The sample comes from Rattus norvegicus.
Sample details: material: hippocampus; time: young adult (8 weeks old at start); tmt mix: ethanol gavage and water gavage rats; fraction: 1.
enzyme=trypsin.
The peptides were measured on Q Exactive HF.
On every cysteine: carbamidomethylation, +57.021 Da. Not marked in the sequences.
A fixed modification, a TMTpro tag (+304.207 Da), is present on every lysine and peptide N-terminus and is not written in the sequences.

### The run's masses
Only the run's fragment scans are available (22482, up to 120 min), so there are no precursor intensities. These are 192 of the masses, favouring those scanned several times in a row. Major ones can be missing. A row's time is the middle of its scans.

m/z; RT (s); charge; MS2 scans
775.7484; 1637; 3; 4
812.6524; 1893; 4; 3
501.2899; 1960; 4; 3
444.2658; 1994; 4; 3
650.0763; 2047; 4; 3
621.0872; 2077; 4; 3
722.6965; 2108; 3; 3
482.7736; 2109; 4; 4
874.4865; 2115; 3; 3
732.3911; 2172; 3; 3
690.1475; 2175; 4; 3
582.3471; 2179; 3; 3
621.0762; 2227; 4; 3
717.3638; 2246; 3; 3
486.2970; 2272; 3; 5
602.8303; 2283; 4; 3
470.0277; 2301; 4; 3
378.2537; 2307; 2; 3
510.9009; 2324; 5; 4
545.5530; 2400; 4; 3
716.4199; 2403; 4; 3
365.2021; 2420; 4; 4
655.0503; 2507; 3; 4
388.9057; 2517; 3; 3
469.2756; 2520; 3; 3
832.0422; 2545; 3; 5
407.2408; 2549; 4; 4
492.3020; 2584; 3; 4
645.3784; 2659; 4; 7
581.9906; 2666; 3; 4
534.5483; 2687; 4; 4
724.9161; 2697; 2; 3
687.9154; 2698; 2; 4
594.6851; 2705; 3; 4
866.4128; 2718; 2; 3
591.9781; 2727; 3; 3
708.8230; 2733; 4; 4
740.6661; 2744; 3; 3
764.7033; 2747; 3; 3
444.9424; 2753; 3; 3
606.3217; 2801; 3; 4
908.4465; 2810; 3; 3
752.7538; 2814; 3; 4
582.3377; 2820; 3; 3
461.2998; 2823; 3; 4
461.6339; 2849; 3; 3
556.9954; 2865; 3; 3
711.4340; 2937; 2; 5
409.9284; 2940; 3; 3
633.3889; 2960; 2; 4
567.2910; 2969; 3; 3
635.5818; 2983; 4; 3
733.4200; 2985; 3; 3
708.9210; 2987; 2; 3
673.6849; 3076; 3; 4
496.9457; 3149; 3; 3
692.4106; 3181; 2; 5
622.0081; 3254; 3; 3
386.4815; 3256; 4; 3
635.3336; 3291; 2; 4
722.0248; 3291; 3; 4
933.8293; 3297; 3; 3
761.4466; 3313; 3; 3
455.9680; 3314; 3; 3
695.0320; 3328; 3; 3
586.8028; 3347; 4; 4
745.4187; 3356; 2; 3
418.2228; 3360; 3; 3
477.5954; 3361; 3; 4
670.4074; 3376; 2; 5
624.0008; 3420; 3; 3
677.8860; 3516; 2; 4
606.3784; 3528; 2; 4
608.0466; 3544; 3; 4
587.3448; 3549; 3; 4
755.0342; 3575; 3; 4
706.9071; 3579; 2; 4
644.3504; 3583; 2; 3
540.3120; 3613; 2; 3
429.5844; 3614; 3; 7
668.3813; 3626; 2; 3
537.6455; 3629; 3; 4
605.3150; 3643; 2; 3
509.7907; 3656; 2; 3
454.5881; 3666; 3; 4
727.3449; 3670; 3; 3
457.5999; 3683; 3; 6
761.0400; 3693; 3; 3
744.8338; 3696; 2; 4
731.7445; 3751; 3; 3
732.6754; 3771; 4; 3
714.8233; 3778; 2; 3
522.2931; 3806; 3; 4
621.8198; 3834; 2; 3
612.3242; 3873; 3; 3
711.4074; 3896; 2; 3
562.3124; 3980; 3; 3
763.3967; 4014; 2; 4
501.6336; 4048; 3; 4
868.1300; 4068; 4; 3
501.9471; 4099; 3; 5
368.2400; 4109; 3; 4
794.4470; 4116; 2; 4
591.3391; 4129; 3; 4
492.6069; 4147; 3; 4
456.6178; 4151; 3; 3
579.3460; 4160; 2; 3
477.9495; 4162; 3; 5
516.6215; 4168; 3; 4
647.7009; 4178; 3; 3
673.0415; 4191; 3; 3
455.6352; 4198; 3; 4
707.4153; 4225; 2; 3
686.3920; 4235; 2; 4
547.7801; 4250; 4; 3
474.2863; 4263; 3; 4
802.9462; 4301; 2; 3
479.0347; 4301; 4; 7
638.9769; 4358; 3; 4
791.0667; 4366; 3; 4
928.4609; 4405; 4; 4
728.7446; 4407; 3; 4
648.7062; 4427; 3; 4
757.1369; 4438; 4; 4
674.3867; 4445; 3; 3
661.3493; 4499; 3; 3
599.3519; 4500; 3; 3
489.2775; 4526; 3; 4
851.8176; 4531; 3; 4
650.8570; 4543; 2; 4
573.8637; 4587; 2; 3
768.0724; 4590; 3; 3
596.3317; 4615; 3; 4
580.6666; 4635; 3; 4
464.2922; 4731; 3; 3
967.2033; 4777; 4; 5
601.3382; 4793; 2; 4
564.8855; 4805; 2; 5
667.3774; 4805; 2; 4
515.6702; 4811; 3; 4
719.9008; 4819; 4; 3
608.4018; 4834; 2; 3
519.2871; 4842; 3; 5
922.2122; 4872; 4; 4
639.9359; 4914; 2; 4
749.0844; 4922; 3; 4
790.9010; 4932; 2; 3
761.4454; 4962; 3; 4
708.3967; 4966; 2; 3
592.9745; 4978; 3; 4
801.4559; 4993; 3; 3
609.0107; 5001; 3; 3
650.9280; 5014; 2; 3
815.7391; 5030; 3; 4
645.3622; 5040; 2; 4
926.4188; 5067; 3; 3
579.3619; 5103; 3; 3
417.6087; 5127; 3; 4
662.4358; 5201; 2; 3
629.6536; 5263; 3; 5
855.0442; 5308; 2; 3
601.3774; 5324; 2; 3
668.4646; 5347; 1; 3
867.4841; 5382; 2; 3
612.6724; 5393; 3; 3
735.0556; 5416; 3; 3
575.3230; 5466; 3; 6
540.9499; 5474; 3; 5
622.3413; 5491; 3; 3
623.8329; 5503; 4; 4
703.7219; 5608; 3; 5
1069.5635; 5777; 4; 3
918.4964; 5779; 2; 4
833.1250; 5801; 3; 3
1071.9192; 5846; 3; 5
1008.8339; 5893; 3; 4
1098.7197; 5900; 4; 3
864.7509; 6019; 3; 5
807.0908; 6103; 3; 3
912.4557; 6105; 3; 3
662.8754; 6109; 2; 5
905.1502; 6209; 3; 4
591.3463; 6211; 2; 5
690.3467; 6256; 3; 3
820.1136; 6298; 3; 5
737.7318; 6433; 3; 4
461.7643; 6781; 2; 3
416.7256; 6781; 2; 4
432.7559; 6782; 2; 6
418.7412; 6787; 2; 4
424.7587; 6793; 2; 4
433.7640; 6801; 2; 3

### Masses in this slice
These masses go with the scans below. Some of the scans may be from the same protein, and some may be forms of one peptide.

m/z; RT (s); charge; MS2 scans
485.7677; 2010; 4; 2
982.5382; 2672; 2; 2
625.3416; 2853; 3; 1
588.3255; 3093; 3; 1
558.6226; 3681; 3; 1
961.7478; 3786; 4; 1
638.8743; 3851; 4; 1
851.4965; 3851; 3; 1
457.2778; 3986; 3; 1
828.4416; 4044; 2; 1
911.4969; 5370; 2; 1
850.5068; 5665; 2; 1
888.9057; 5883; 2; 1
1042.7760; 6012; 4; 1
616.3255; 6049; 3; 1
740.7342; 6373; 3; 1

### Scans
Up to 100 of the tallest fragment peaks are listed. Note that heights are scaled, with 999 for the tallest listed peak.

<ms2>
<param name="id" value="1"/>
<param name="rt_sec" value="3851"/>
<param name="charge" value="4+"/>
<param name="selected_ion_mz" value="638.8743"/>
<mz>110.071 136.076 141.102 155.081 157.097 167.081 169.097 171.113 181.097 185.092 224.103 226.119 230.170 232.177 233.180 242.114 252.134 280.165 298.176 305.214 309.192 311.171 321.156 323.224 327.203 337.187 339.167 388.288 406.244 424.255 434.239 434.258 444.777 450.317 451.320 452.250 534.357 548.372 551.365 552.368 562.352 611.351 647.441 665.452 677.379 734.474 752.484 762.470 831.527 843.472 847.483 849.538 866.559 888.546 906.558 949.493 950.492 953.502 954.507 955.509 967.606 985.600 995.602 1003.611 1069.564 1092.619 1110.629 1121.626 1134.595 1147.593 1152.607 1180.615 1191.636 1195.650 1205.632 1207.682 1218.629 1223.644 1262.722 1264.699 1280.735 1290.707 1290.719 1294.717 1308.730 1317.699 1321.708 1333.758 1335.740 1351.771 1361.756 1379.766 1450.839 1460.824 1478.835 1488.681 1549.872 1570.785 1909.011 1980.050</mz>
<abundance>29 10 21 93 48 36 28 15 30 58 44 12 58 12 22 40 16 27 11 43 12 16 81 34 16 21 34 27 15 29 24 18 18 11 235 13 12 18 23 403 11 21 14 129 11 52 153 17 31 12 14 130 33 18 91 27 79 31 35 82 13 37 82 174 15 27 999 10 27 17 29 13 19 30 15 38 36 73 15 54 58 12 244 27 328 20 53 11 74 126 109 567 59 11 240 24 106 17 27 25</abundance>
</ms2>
Hits:
#1 EKEDPTAVAPGPSLTK (high, 99%)
From: LIM and calponin homology domains 1 (Limch1, A0A8I6ASI2)
Labelled peaks:
- 451.320: y1
- 552.368: y2
- 665.452: y3
- 752.484: y4
- 849.538: y5
- 906.558: y6
- 1003.611: y7
- 434.258: b1
- 866.559: b2
- 995.602: b3
- 1110.629: b4
- 1207.682: b5
- 1308.730: b6
- 1379.766: b7
- 1478.835: b8
- 1549.872: b9
- 534.357: y2-H2O
- 647.441: y3-H2O
- 734.474: y4-H2O
- 831.527: y5-H2O
- 888.546: y6-H2O
- 444.777: y6-H2O²⁺
- 985.600: y7-H2O
- 1092.619: b4-H2O
- 1290.719: b6-H2O
- 1361.756: b7-H2O
- 1460.824: b8-H2O
- 843.472: b11-H2O²⁺
- 967.606: a3
- 1280.735: a6
- 1351.771: a7
- 1450.839: a8
- 141.102: AP-CO internal
- 155.081: PG internal
- 157.097: PS-CO internal
- 167.081: PS-H2O internal
- 169.097: AP internal
- 171.113: AV internal
- 185.092: PS internal
- 224.103: GPS-H2O internal
- 226.119: APG internal
- 242.114: GPS internal
- 252.134: PGP internal
- 280.165: PSL-H2O internal
- 298.176: PSL internal
- 339.167: PGPS internal
- 452.250: PGPSL internal
- 562.352: KE internal
- 677.379: KED internal
- 305.214: intact tag

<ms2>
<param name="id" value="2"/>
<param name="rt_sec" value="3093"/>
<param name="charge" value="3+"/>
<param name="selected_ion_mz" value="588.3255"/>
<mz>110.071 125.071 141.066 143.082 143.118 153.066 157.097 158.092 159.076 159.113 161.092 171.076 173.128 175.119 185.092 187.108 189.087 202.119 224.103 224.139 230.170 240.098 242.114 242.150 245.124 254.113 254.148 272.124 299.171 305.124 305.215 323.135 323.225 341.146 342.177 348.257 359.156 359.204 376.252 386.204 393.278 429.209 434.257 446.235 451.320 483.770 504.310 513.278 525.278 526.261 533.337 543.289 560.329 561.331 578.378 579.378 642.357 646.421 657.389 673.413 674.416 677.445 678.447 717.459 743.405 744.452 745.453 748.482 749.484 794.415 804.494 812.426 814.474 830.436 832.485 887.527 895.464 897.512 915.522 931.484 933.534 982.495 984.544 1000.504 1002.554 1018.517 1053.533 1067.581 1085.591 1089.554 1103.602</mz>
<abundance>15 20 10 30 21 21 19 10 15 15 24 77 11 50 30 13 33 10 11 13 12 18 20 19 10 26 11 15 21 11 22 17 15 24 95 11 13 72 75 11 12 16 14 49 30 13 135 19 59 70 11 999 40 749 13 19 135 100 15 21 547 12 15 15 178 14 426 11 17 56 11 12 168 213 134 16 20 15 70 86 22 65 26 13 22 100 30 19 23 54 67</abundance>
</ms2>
Hits:
#1 AQGLASTSTVPSPSR (high, 99%)
From: AN1-type zinc finger protein 2B (Zfand2b, Q4KLG9)
Labelled peaks:
- 175.119: y1
- 359.204: y3
- 446.235: y4
- 543.289: y5
- 642.357: y6
- 743.405: y7
- 830.436: y8
- 931.484: y9
- 1018.517: y10
- 1089.554: y11
- 376.252: b1
- 504.310: b2
- 561.331: b3
- 674.416: b4
- 745.453: b5
- 832.485: b6
- 933.534: b7
- 158.092: y1-NH3
- 245.124: y2-NH3
- 342.177: y3-NH3
- 429.209: y4-NH3
- 525.278: y5-H2O
- 526.261: y5-NH3
- 812.426: y8-H2O
- 1000.504: y10-H2O
- 657.389: b4-NH3
- 814.474: b6-H2O
- 915.522: b7-H2O
- 1002.554: b8-H2O
- 1103.602: b9-H2O
- 348.257: a1
- 533.337: a3
- 646.421: a4
- 717.459: a5
- 804.494: a6
- 141.066: AS-H2O internal
- 157.097: PS-CO internal
- 159.076: AS internal
- 161.092: ST-CO internal
- 171.076: ST-H2O internal
- 185.092: PS internal
- 189.087: ST internal
- 242.150: GLA internal
- 254.113: SPS-H2O internal
- 272.124: SPS internal
- 299.171: QGL internal
- 305.215: intact tag

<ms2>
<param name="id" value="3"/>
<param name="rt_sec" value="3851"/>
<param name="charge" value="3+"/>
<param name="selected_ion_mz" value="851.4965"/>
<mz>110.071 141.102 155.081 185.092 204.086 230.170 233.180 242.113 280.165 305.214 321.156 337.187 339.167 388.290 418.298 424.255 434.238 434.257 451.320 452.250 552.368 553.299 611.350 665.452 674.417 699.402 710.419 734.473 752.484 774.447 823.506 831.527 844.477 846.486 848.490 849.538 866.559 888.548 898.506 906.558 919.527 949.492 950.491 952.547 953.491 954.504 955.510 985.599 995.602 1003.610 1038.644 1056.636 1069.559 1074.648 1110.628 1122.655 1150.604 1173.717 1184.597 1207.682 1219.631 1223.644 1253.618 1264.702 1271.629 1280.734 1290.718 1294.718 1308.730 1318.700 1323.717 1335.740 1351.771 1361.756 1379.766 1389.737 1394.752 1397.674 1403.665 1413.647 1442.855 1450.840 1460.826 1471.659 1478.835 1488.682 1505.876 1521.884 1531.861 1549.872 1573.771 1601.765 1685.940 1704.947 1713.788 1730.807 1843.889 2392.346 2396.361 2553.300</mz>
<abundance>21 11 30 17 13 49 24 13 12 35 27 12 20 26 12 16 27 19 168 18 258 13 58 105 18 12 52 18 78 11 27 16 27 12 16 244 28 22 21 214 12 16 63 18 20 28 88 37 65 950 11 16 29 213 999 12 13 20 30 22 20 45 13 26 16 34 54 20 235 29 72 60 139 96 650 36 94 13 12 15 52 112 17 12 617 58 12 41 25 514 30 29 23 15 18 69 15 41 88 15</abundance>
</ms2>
Same neutral mass as scan 1, at another charge and at about the same time. Shared peaks include that scan's b9, y1, y2, y3, y4, y5, y6 and y7.
Hits:
#1 EKEDPTAVAPGPSLTK (high, 99%)
From: LIM and calponin homology domains 1 (Limch1, A0A8I6ASI2)
Labelled peaks:
- 451.320: y1
- 552.368: y2
- 665.452: y3
- 752.484: y4
- 849.538: y5
- 906.558: y6
- 1003.610: y7
- 1074.648: y8
- 1173.717: y9
- 1442.855: y12
- 434.257: b1
- 866.559: b2
- 995.602: b3
- 1110.628: b4
- 1207.682: b5
- 1308.730: b6
- 1379.766: b7
- 1478.835: b8
- 1549.872: b9
- 734.473: y4-H2O
- 831.527: y5-H2O
- 888.548: y6-H2O
- 985.599: y7-H2O
- 1056.636: y8-H2O
- 1290.718: b6-H2O
- 1361.756: b7-H2O
- 1460.826: b8-H2O
- 1531.861: b9-H2O
- 1685.940: b11-H2O
- 1280.734: a6
- 1351.771: a7
- 1450.840: a8
- 1521.884: a9
- 155.081: PG internal
- 185.092: PS internal
- 242.113: GPS internal
- 339.167: PGPS internal
- 452.250: PGPSL internal
- 553.299: PGPSLT internal
- 305.214: intact tag

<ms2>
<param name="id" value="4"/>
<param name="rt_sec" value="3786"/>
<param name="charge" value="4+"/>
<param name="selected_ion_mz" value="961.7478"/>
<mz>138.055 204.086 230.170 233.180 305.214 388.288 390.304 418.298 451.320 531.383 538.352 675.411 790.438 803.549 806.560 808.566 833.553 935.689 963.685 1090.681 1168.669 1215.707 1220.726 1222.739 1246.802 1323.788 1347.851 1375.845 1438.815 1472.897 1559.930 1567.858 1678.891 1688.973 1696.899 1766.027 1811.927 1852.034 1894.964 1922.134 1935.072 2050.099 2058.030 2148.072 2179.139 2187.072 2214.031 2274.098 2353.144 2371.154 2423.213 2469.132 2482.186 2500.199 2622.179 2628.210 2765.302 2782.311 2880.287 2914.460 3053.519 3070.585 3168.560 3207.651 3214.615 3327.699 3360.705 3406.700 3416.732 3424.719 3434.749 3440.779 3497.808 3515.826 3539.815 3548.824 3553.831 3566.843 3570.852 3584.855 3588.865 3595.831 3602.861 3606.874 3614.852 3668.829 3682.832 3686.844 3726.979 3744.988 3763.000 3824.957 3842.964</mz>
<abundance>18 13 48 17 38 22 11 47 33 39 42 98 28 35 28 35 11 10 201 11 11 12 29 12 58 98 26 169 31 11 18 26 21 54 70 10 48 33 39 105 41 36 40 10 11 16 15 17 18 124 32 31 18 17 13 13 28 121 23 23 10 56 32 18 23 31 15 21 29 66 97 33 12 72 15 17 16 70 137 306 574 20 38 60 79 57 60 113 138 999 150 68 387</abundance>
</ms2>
Hits:
#1 LLKPGEEPSEYT(ph)DEEDTKDHSK (high, 99%)
From: Membrane-associated progesterone receptor component 2 (Pgrmc2, Q5XIU9)
Labelled peaks:
- 451.320: y1
- 538.352: y2
- 675.411: y3
- 790.438: y4
- 1222.739: y5
- 1323.788: y6
- 1438.815: y7
- 1567.858: y8
- 1696.899: y9
- 1811.927: y10
- 2469.132: y15
- 418.298: b1
- 531.383: b2
- 963.685: b3
- 1246.802: b6
- 1375.845: b7
- 1472.897: b8
- 1559.930: b9
- 1688.973: b10
- 1852.034: b11
- 2148.072: b13
- 1678.891: y9-H2O
- 1894.964: y11-H3PO4
- 2058.030: y12-H3PO4
- 2187.072: y13-H3PO4
- 2274.098: y14-H3PO4
- 2371.154: y15-H3PO4
- 2500.199: y16-H3PO4
- 1935.072: b12-H3PO4
- 2050.099: b13-H3PO4
- 2179.139: b14-H3PO4
- 2423.213: b16-H3PO4
- 390.304: a1
- 935.689: a3
- 1347.851: a7
- 305.214: intact tag

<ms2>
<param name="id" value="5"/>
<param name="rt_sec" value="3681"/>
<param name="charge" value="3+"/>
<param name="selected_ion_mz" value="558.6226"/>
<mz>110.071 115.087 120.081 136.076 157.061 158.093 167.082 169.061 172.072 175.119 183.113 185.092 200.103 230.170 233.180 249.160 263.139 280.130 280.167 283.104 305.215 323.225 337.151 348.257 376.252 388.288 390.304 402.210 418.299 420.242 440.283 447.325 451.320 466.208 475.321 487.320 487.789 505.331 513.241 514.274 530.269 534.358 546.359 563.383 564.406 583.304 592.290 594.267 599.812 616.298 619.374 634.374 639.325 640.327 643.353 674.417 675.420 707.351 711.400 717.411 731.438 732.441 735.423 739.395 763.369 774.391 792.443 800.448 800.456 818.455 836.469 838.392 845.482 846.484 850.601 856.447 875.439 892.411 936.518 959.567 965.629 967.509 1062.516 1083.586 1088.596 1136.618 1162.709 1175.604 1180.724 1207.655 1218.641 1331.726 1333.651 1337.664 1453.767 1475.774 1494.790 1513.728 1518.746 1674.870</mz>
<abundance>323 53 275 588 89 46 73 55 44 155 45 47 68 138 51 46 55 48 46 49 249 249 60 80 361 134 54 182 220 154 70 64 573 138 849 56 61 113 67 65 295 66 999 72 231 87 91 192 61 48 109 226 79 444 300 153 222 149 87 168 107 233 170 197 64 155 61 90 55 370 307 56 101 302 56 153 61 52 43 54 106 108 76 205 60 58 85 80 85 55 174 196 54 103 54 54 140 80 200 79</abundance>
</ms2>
Hits:
#1 ISETTMLQSGM(ox)R (high, 99%)
From: Afadin (Afdn, O35889)
Labelled peaks:
- 175.119: y1
- 466.208: y4
- 594.267: y5
- 707.351: y6
- 838.392: y7
- 418.299: b1
- 505.331: b2
- 634.374: b3
- 735.423: b4
- 836.469: b5
- 967.509: b6
- 158.093: y1-NH3
- 402.210: y4-CH4SO
- 530.269: y5-CH4SO
- 643.353: y6-CH4SO
- 774.391: y7-CH4SO
- 875.439: y8-CH4SO
- 487.320: b2-H2O
- 717.411: b4-H2O
- 818.455: b5-H2O
- 390.304: a1
- 305.215: intact tag

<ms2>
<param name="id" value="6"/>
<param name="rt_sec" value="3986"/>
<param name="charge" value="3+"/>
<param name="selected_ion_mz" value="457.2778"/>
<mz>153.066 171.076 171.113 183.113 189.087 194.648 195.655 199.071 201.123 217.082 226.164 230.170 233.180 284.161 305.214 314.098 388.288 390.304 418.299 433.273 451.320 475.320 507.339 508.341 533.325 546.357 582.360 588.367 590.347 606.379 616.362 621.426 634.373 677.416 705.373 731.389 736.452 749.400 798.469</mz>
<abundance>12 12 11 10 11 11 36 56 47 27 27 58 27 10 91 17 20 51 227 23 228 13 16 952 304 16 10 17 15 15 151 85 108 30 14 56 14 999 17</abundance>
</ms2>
Hits:
#1 IDTDLGK (high, 99%)
From: Succinate dehydrogenase [ubiquinone] iron-sulfur subunit, mitochondrial (Sdhb, P21913)
Labelled peaks:
- 451.320: y1
- 226.164: y1²⁺
- 508.341: y2
- 621.426: y3
- 736.452: y4
- 418.299: b1
- 533.325: b2
- 634.373: b3
- 749.400: b4
- 616.362: b3-H2O
- 731.389: b4-H2O
- 390.304: a1
- 606.379: a3
- 171.113: LG internal
- 189.087: DT-CO internal
- 199.071: DT-H2O internal
- 217.082: DT internal
- 305.214: intact tag

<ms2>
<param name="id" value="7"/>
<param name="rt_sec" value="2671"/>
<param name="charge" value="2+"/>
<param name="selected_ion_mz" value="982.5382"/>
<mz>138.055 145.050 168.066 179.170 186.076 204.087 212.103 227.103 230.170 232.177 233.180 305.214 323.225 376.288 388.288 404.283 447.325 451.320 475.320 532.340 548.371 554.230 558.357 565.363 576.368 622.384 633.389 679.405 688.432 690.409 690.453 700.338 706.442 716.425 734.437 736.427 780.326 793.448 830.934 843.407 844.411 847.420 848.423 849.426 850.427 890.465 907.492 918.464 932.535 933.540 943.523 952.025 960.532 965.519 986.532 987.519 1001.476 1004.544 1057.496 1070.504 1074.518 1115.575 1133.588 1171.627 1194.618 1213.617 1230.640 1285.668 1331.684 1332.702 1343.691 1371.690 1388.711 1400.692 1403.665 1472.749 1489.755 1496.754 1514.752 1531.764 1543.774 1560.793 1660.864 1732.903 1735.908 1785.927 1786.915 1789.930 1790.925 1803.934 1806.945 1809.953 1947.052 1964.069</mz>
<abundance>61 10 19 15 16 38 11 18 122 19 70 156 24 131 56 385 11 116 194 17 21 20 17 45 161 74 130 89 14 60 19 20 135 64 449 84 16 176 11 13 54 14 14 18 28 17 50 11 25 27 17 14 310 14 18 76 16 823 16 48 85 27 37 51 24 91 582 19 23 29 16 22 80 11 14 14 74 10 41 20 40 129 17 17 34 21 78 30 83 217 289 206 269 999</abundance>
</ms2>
Hits:
#1 VATGTPEPNGGGGNK (high, 99%)
From: Solute carrier family 22, member 17 (Slc22a17, A0A8L2QB08)
Labelled peaks:
- 451.320: y1
- 565.363: y2
- 622.384: y3
- 679.405: y4
- 736.427: y5
- 793.448: y6
- 907.492: y7
- 1004.544: y8
- 1133.588: y9
- 1230.640: y10
- 1331.684: y11
- 1388.711: y12
- 1489.755: y13
- 1560.793: y14
- 404.283: b1
- 475.320: b2
- 576.368: b3
- 633.389: b4
- 734.437: b5
- 960.532: b7
- 1171.627: b9
- 1285.668: b11
- 890.465: y7-NH3
- 987.519: y8-NH3
- 1115.575: y9-H2O
- 1213.617: y10-NH3
- 1371.690: y12-NH3
- 1543.774: y14-NH3
- 558.357: b3-H2O
- 716.425: b5-H2O
- 376.288: a1
- 447.325: a2
- 548.371: a3
- 706.442: a5
- 932.535: a7
- 1964.069: parent
- 212.103: PN internal
- 227.103: PE internal
- 305.214: intact tag
- 933.540: a7 isotope

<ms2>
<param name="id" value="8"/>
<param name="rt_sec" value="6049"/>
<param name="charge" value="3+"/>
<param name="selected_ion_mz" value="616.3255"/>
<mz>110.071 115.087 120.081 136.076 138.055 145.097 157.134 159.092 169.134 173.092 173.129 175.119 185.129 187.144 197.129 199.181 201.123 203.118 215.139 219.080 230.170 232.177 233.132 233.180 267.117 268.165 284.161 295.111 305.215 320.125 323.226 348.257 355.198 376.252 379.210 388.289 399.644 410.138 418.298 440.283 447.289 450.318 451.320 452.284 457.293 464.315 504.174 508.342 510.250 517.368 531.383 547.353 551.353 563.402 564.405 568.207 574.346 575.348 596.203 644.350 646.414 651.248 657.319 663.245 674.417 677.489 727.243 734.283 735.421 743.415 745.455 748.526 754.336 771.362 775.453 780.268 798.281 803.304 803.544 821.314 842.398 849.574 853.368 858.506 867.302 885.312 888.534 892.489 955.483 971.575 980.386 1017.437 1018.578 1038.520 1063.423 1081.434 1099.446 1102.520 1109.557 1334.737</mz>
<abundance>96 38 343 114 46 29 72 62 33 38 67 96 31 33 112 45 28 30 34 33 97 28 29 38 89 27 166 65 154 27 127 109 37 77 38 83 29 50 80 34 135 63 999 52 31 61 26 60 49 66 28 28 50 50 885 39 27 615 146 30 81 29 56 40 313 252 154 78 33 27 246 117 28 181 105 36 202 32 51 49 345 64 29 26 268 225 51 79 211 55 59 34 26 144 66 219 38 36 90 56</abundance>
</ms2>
Hits:
#1 AAQVAM(ox)IANFMGFR (high, 99%)
From: Angiotensinogen (Agt, P01015)
Labelled peaks:
- 175.119: y1
- 379.210: y3
- 510.250: y4
- 657.319: y5
- 771.362: y6
- 842.398: y7
- 955.483: y8
- 1102.520: y9
- 376.252: b1
- 447.289: b2
- 575.348: b3
- 674.417: b4
- 745.455: b5
- 892.489: b6
- 754.336: y6-NH3
- 1038.520: y9-CH4SO
- 1109.557: y10-CH4SO
- 348.257: a1
- 547.353: a3
- 120.081: imm. F
- 305.215: intact tag

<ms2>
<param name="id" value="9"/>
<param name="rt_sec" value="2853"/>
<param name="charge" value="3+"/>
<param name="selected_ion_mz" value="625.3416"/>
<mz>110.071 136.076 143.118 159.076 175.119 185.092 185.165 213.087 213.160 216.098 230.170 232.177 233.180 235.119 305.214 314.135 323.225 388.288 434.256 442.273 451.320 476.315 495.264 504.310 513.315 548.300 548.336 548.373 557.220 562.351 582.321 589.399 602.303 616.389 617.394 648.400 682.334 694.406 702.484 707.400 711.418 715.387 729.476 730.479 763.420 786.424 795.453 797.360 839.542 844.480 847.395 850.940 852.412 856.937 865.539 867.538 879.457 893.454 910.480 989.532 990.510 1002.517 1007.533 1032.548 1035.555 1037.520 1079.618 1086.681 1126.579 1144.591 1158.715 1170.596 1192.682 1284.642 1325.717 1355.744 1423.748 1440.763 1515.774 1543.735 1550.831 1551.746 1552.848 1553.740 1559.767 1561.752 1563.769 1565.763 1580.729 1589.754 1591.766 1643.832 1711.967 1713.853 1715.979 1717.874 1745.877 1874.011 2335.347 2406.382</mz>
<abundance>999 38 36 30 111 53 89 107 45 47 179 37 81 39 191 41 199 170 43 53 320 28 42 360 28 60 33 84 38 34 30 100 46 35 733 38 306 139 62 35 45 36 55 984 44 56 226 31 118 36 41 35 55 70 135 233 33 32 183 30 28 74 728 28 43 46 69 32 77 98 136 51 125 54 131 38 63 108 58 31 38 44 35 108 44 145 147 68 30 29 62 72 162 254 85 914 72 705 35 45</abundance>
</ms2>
Hits:
#1 ENPKDYCIAR (fairly high, 90%)
From: Afadin (Afdn, O35889)
Labelled peaks:
- 175.119: y1
- 682.334: y5
- 797.360: y6
- 1440.763: y9
- 434.256: b1
- 548.300: b2
- 1192.682: b5
- 1355.744: b6
- 1515.774: b7
- 1874.011: parent
- 136.076: imm. Y
- 305.214: intact tag
Probably mixed in: QAILHPDTNEK (3+), giving y1 451.320, b2 504.310, b3 617.394, y3 694.406, b4 730.479, y4 795.453, b5 867.538, y5 910.480, y6 1007.533, b7 1079.618, y7 1144.591, b10 1423.748

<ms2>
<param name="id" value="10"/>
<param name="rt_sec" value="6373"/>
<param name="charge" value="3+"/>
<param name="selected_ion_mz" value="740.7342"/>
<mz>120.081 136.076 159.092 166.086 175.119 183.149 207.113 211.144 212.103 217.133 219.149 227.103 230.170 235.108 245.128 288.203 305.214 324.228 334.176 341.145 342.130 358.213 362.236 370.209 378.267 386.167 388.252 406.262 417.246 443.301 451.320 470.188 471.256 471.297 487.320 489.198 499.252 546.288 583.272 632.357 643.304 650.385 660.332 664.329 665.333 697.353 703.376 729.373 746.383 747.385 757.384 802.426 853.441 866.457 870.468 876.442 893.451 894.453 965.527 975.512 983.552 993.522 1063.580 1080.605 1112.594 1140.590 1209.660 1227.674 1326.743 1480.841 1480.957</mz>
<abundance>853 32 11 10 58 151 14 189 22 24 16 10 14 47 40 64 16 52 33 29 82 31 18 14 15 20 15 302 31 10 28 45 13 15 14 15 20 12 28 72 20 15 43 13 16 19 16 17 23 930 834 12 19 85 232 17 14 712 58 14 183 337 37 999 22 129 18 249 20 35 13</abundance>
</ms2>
Hits:
#1 TPEDFVFPLLPNEELR (high, 99%)
From: E3 ubiquitin-protein ligase ARIH2 (Arih2, A0A8I6A0Y1)
Labelled peaks:
- 175.119: y1
- 288.203: y2
- 417.246: y3
- 546.288: y4
- 660.332: y5
- 757.384: y6
- 870.468: y7
- 983.552: y8
- 1080.605: y9
- 1227.674: y10
- 1326.743: y11
- 406.262: b1
- 632.357: b3
- 747.385: b4
- 894.453: b5
- 993.522: b6
- 1140.590: b7
- 643.304: y5-NH3
- 853.441: y7-NH3
- 1063.580: y9-NH3
- 1209.660: y10-H2O
- 729.373: b4-H2O
- 876.442: b5-H2O
- 975.512: b6-H2O
- 378.267: a1
- 866.457: a5
- 965.527: a6
- 1112.594: a7
- 183.149: PL-CO internal
- 211.144: PL internal
- 212.103: PN internal
- 217.133: FP-CO internal
- 227.103: PE internal
- 245.128: FP internal
- 324.228: PLL internal
- 341.145: PNE internal
- 342.130: PED internal
- 358.213: FPL internal
- 470.188: PNEE internal
- 471.297: FPLL internal
- 489.198: PEDF internal
- 583.272: PNEEL internal
- 120.081: imm. F
- 305.214: intact tag

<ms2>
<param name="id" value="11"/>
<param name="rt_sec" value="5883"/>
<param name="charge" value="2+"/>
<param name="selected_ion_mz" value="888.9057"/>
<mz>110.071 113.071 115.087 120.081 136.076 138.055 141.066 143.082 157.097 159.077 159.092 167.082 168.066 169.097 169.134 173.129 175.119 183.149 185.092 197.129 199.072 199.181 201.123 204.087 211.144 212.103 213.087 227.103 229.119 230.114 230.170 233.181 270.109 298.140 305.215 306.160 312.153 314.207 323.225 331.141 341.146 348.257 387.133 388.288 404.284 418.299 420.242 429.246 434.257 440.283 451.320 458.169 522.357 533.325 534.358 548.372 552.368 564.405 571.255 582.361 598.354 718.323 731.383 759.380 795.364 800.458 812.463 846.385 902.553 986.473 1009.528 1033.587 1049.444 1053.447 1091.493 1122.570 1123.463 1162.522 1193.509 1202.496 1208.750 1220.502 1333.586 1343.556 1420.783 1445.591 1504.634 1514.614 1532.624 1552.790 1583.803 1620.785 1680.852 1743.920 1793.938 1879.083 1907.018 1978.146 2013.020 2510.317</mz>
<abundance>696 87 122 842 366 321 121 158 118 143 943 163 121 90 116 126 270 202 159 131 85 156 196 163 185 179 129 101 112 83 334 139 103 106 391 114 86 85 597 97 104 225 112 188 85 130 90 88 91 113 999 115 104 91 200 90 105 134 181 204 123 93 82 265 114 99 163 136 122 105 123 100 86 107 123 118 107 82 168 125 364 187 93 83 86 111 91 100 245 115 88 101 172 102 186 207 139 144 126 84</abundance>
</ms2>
Hits: unknown

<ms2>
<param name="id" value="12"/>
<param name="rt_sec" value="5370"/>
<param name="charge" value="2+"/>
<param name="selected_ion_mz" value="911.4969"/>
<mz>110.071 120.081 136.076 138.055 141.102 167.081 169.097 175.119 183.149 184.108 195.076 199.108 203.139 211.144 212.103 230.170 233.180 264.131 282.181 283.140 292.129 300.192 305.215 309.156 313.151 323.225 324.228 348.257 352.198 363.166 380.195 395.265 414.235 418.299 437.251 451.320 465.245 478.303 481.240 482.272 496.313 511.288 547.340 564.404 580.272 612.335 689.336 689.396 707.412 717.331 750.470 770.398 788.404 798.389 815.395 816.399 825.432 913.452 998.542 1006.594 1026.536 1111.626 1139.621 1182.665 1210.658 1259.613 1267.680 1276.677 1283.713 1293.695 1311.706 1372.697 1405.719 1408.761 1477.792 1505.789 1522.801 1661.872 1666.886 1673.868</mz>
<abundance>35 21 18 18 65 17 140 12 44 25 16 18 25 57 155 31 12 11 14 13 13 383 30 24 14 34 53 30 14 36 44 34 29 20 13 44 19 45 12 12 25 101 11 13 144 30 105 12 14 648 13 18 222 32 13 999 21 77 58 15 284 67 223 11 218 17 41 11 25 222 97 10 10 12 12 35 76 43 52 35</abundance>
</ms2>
Hits:
#1 CDHVPLLATPNPAL (high, 99%)
From: Solute carrier family 22, member 17 (Slc22a17, A0A8L2QB08)
Labelled peaks:
- 203.139: y2
- 300.192: y3
- 414.235: y4
- 511.288: y5
- 612.335: y6
- 1006.594: y10
- 465.245: b1
- 580.272: b2
- 717.331: b3
- 816.399: b4
- 913.452: b5
- 1026.536: b6
- 1139.621: b7
- 1210.658: b8
- 1311.706: b9
- 1408.761: b10
- 1522.801: b11
- 282.181: y3-H2O
- 798.389: b4-H2O
- 1293.695: b9-H2O
- 1673.868: b13-NH3
- 437.251: a1
- 689.336: a3
- 788.404: a4
- 998.542: a6
- 1111.626: a7
- 1182.665: a8
- 1283.713: a9
- 141.102: PA-CO internal
- 169.097: PA internal
- 183.149: PL-CO internal
- 184.108: PN-CO internal
- 199.108: TP internal
- 211.144: PL internal
- 212.103: PN internal
- 283.140: NPA internal
- 309.156: PNP internal
- 313.151: TPN internal
- 324.228: PLL internal
- 380.195: PNPA internal
- 395.265: PLLA internal
- 496.313: PLLAT internal
- 110.071: imm. H
- 305.215: intact tag

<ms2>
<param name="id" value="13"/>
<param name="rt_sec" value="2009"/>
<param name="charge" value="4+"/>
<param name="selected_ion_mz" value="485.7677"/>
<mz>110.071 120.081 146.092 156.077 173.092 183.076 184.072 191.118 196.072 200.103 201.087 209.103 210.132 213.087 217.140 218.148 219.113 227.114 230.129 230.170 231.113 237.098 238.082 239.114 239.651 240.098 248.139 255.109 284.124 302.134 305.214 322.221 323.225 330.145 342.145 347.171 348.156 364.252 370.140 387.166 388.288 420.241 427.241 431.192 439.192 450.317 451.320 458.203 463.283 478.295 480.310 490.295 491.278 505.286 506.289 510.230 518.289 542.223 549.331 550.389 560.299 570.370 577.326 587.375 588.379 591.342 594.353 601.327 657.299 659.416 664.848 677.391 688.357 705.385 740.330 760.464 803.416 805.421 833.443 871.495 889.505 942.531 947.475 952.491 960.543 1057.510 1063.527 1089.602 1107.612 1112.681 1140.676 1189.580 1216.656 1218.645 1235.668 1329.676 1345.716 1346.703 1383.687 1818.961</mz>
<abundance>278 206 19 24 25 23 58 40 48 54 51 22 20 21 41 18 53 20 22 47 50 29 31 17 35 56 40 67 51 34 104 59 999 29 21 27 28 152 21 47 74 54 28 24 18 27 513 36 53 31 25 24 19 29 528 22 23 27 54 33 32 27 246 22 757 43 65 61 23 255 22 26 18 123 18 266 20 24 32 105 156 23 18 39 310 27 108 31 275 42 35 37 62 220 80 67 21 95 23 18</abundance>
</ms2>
Hits:
#1 NSAQQFAETAHK (high, 99%)
From: Syntaxin binding protein 6 (Stxbp6, A0A8I5ZLL4)
Labelled peaks:
- 451.320: y1
- 588.379: y2
- 659.416: y3
- 760.464: y4
- 889.505: y5
- 960.543: y6
- 1107.612: y7
- 1235.668: y8
- 506.289: b2
- 577.326: b3
- 705.385: b4
- 833.443: b5
- 570.370: y2-H2O
- 871.495: y5-H2O
- 942.531: y6-H2O
- 1089.602: y7-H2O
- 1218.645: y8-NH3
- 1345.716: y9-H2O
- 1346.703: y9-NH3
- 560.299: b3-NH3
- 688.357: b4-NH3
- 478.295: a2
- 549.331: a3
- 677.391: a4
- 173.092: TA internal
- 183.076: AE-H2O internal
- 191.118: FA-CO internal
- 200.103: AQ internal
- 201.087: AE internal
- 209.103: AH internal
- 219.113: FA internal
- 284.124: AET-H2O internal
- 302.134: AET internal
- 330.145: FAE-H2O internal
- 347.171: QFA internal
- 348.156: FAE internal
- 439.192: ETAH internal
- 110.071: imm. H
- 120.081: imm. F
- 305.214: intact tag

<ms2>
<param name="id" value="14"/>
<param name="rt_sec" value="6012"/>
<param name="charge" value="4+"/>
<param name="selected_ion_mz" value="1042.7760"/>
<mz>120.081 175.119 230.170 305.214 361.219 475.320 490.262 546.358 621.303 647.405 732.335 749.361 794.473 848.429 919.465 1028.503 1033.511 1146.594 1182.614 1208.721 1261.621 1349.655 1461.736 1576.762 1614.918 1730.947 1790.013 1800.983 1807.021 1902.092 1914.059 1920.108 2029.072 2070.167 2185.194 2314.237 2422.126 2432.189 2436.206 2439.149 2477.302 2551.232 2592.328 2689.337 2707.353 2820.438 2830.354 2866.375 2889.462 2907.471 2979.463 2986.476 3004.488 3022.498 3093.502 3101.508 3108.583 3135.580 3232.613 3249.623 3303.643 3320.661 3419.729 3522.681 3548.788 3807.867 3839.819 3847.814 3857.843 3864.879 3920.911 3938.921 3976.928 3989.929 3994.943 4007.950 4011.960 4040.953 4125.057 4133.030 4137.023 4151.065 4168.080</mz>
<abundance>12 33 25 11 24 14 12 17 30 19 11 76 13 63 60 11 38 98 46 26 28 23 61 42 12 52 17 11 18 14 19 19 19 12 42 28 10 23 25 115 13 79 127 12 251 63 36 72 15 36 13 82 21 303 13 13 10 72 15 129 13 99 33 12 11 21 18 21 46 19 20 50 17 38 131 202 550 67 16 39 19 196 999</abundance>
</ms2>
Hits:
#1 GLATFCLDKDALRDEYDDLSDLNAVQMESVR (high, 99%)
From: Membrane-associated progesterone receptor component 2 (Pgrmc2, Q5XIU9)
Labelled peaks:
- 175.119: y1
- 361.219: y3
- 490.262: y4
- 621.303: y5
- 749.361: y6
- 848.429: y7
- 919.465: y8
- 1033.511: y9
- 1146.594: y10
- 1261.621: y11
- 1461.736: y13
- 1576.762: y14
- 2439.149: y21
- 2986.476: y23
- 3101.508: y24
- 475.320: b2
- 546.358: b3
- 647.405: b4
- 794.473: b5
- 1182.614: b8
- 1614.918: b9
- 1800.983: b11
- 1914.059: b12
- 2070.167: b13
- 2185.194: b14
- 2314.237: b15
- 2477.302: b16
- 2592.328: b17
- 2707.353: b18
- 2820.438: b19
- 2907.471: b20
- 3022.498: b21
- 3135.580: b22
- 3249.623: b23
- 3320.661: b24
- 3419.729: b25
- 3807.867: b28
- 732.335: y6-NH3
- 2422.126: y21-NH3
- 2689.337: b18-H2O
- 2889.462: b20-H2O
- 3004.488: b21-H2O
- 3232.613: b23-NH3
- 3303.643: b24-NH3
- 3976.928: b30-NH3
- 4168.080: parent
- 120.081: imm. F
- 305.214: intact tag

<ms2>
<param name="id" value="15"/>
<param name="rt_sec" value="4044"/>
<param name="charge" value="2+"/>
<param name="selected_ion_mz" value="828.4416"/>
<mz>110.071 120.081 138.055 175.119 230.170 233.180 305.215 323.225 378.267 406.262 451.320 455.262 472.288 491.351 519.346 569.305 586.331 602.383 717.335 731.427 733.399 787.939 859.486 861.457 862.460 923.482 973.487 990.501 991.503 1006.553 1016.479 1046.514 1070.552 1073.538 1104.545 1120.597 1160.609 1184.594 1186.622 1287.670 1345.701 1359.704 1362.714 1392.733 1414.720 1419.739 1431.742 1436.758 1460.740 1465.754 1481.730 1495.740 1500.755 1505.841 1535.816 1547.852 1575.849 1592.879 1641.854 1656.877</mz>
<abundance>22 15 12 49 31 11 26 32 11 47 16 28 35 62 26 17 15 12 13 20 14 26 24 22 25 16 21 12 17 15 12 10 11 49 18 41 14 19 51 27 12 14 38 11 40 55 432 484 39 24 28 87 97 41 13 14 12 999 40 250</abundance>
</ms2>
Hits:
#1 TIM(ox)EQFNPSLR (fairly high, 90%)
From: BAR/IMD domain-containing adapter protein 2 (Baiap2, Q6GMN2)
Labelled peaks:
- 175.119: y1
- 472.288: y4
- 586.331: y5
- 733.399: y6
- 861.457: y7
- 990.501: y8
- 406.262: b1
- 519.346: b2
- 923.482: b5
- 1070.552: b6
- 1184.594: b7
- 455.262: y4-NH3
- 569.305: y5-NH3
- 1073.538: y9-CH4SO
- 1186.622: y10-CH4SO
- 602.383: b3-CH4SO
- 731.427: b4-CH4SO
- 859.486: b5-CH4SO
- 1006.553: b6-CH4SO
- 1120.597: b7-CH4SO
- 378.267: a1
- 491.351: a2
- 120.081: imm. F
- 305.215: intact tag

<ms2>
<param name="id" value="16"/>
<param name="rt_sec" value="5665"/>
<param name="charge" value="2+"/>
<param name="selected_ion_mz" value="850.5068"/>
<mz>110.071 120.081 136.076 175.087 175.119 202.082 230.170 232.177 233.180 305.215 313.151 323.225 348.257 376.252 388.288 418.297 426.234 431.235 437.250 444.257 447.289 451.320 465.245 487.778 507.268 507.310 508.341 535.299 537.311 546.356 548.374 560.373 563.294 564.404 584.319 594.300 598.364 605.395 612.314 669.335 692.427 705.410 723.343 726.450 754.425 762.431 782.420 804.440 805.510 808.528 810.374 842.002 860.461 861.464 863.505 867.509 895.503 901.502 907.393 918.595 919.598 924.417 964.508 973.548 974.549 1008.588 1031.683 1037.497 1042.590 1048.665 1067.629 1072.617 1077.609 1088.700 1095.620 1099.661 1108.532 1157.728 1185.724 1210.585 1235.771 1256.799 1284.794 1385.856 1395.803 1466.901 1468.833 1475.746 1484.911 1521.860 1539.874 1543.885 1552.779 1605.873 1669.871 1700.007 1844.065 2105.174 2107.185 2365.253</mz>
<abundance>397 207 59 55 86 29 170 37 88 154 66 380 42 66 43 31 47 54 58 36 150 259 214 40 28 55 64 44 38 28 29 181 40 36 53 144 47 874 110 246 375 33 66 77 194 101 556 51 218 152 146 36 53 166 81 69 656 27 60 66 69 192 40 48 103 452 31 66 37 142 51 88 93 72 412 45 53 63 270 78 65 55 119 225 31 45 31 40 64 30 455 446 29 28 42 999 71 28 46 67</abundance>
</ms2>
Hits:
#1 CFGLLLSPGK (high, 99%)
From: RAB GTPase activating protein 1 (Rabgap1, D3ZX42)
Labelled peaks:
- 451.320: y1
- 508.341: y2
- 605.395: y3
- 692.427: y4
- 805.510: y5
- 918.595: y6
- 1031.683: y7
- 1088.700: y8
- 1235.771: y9
- 465.245: b1
- 612.314: b2
- 669.335: b3
- 782.420: b4
- 895.503: b5
- 1008.588: b6
- 1095.620: b7
- 594.300: b2-H2O
- 1077.609: b7-H2O
- 437.250: a1
- 584.319: a2
- 754.425: a4
- 867.509: a5
- 1067.629: a7
- 842.002: parent-NH3²⁺
- 1700.007: parent
- 120.081: imm. F
- 305.215: intact tag
- 919.598: y6 isotope

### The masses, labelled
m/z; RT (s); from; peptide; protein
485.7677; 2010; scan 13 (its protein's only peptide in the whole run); NSAQQFAETAHK; Stxbp6 (rests on one peptide)
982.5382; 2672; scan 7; VATGTPEPNGGGGNK; Slc22a17
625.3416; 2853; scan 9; ENPKDYCIAR; Afdn
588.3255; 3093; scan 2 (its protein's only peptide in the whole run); AQGLASTSTVPSPSR; Zfand2b (rests on one peptide)
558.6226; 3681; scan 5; ISETTMLQSGM(ox)R; Afdn
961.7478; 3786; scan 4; LLKPGEEPSEYT(ph)DEEDTKDHSK; Pgrmc2
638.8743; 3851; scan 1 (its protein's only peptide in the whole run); EKEDPTAVAPGPSLTK; Limch1 (rests on one peptide)
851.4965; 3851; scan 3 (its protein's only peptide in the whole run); EKEDPTAVAPGPSLTK; Limch1 (rests on one peptide)
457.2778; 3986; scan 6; IDTDLGK; Sdhb
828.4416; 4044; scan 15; TIM(ox)EQFNPSLR; Baiap2
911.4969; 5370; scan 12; CDHVPLLATPNPAL; Slc22a17
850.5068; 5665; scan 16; CFGLLLSPGK; Rabgap1
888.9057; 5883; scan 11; not assigned; -
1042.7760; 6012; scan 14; GLATFCLDKDALRDEYDDLSDLNAVQMESVR; Pgrmc2
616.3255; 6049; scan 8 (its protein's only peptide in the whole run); AAQVAM(ox)IANFMGFR; Agt (rests on one peptide)
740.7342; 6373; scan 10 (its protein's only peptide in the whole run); TPEDFVFPLLPNEELR; Arih2 (rests on one peptide)

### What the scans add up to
- Scans 4 and 14: 2 peptides of Membrane-associated progesterone receptor component 2 (Pgrmc2, Q5XIU9). These scans cover residues 148-178 and 194-215 of its 217 residues.
- Scans 5 and 9: 2 peptides of Afadin (Afdn, O35889). These scans cover residues 290-299 and 477-488 of its 1829 residues.
- Scans 7 and 12: 2 peptides of Solute carrier family 22, member 17 (Slc22a17, A0A8L2QB08). These scans cover residues 5-19 and 613-626 of its 626 residues.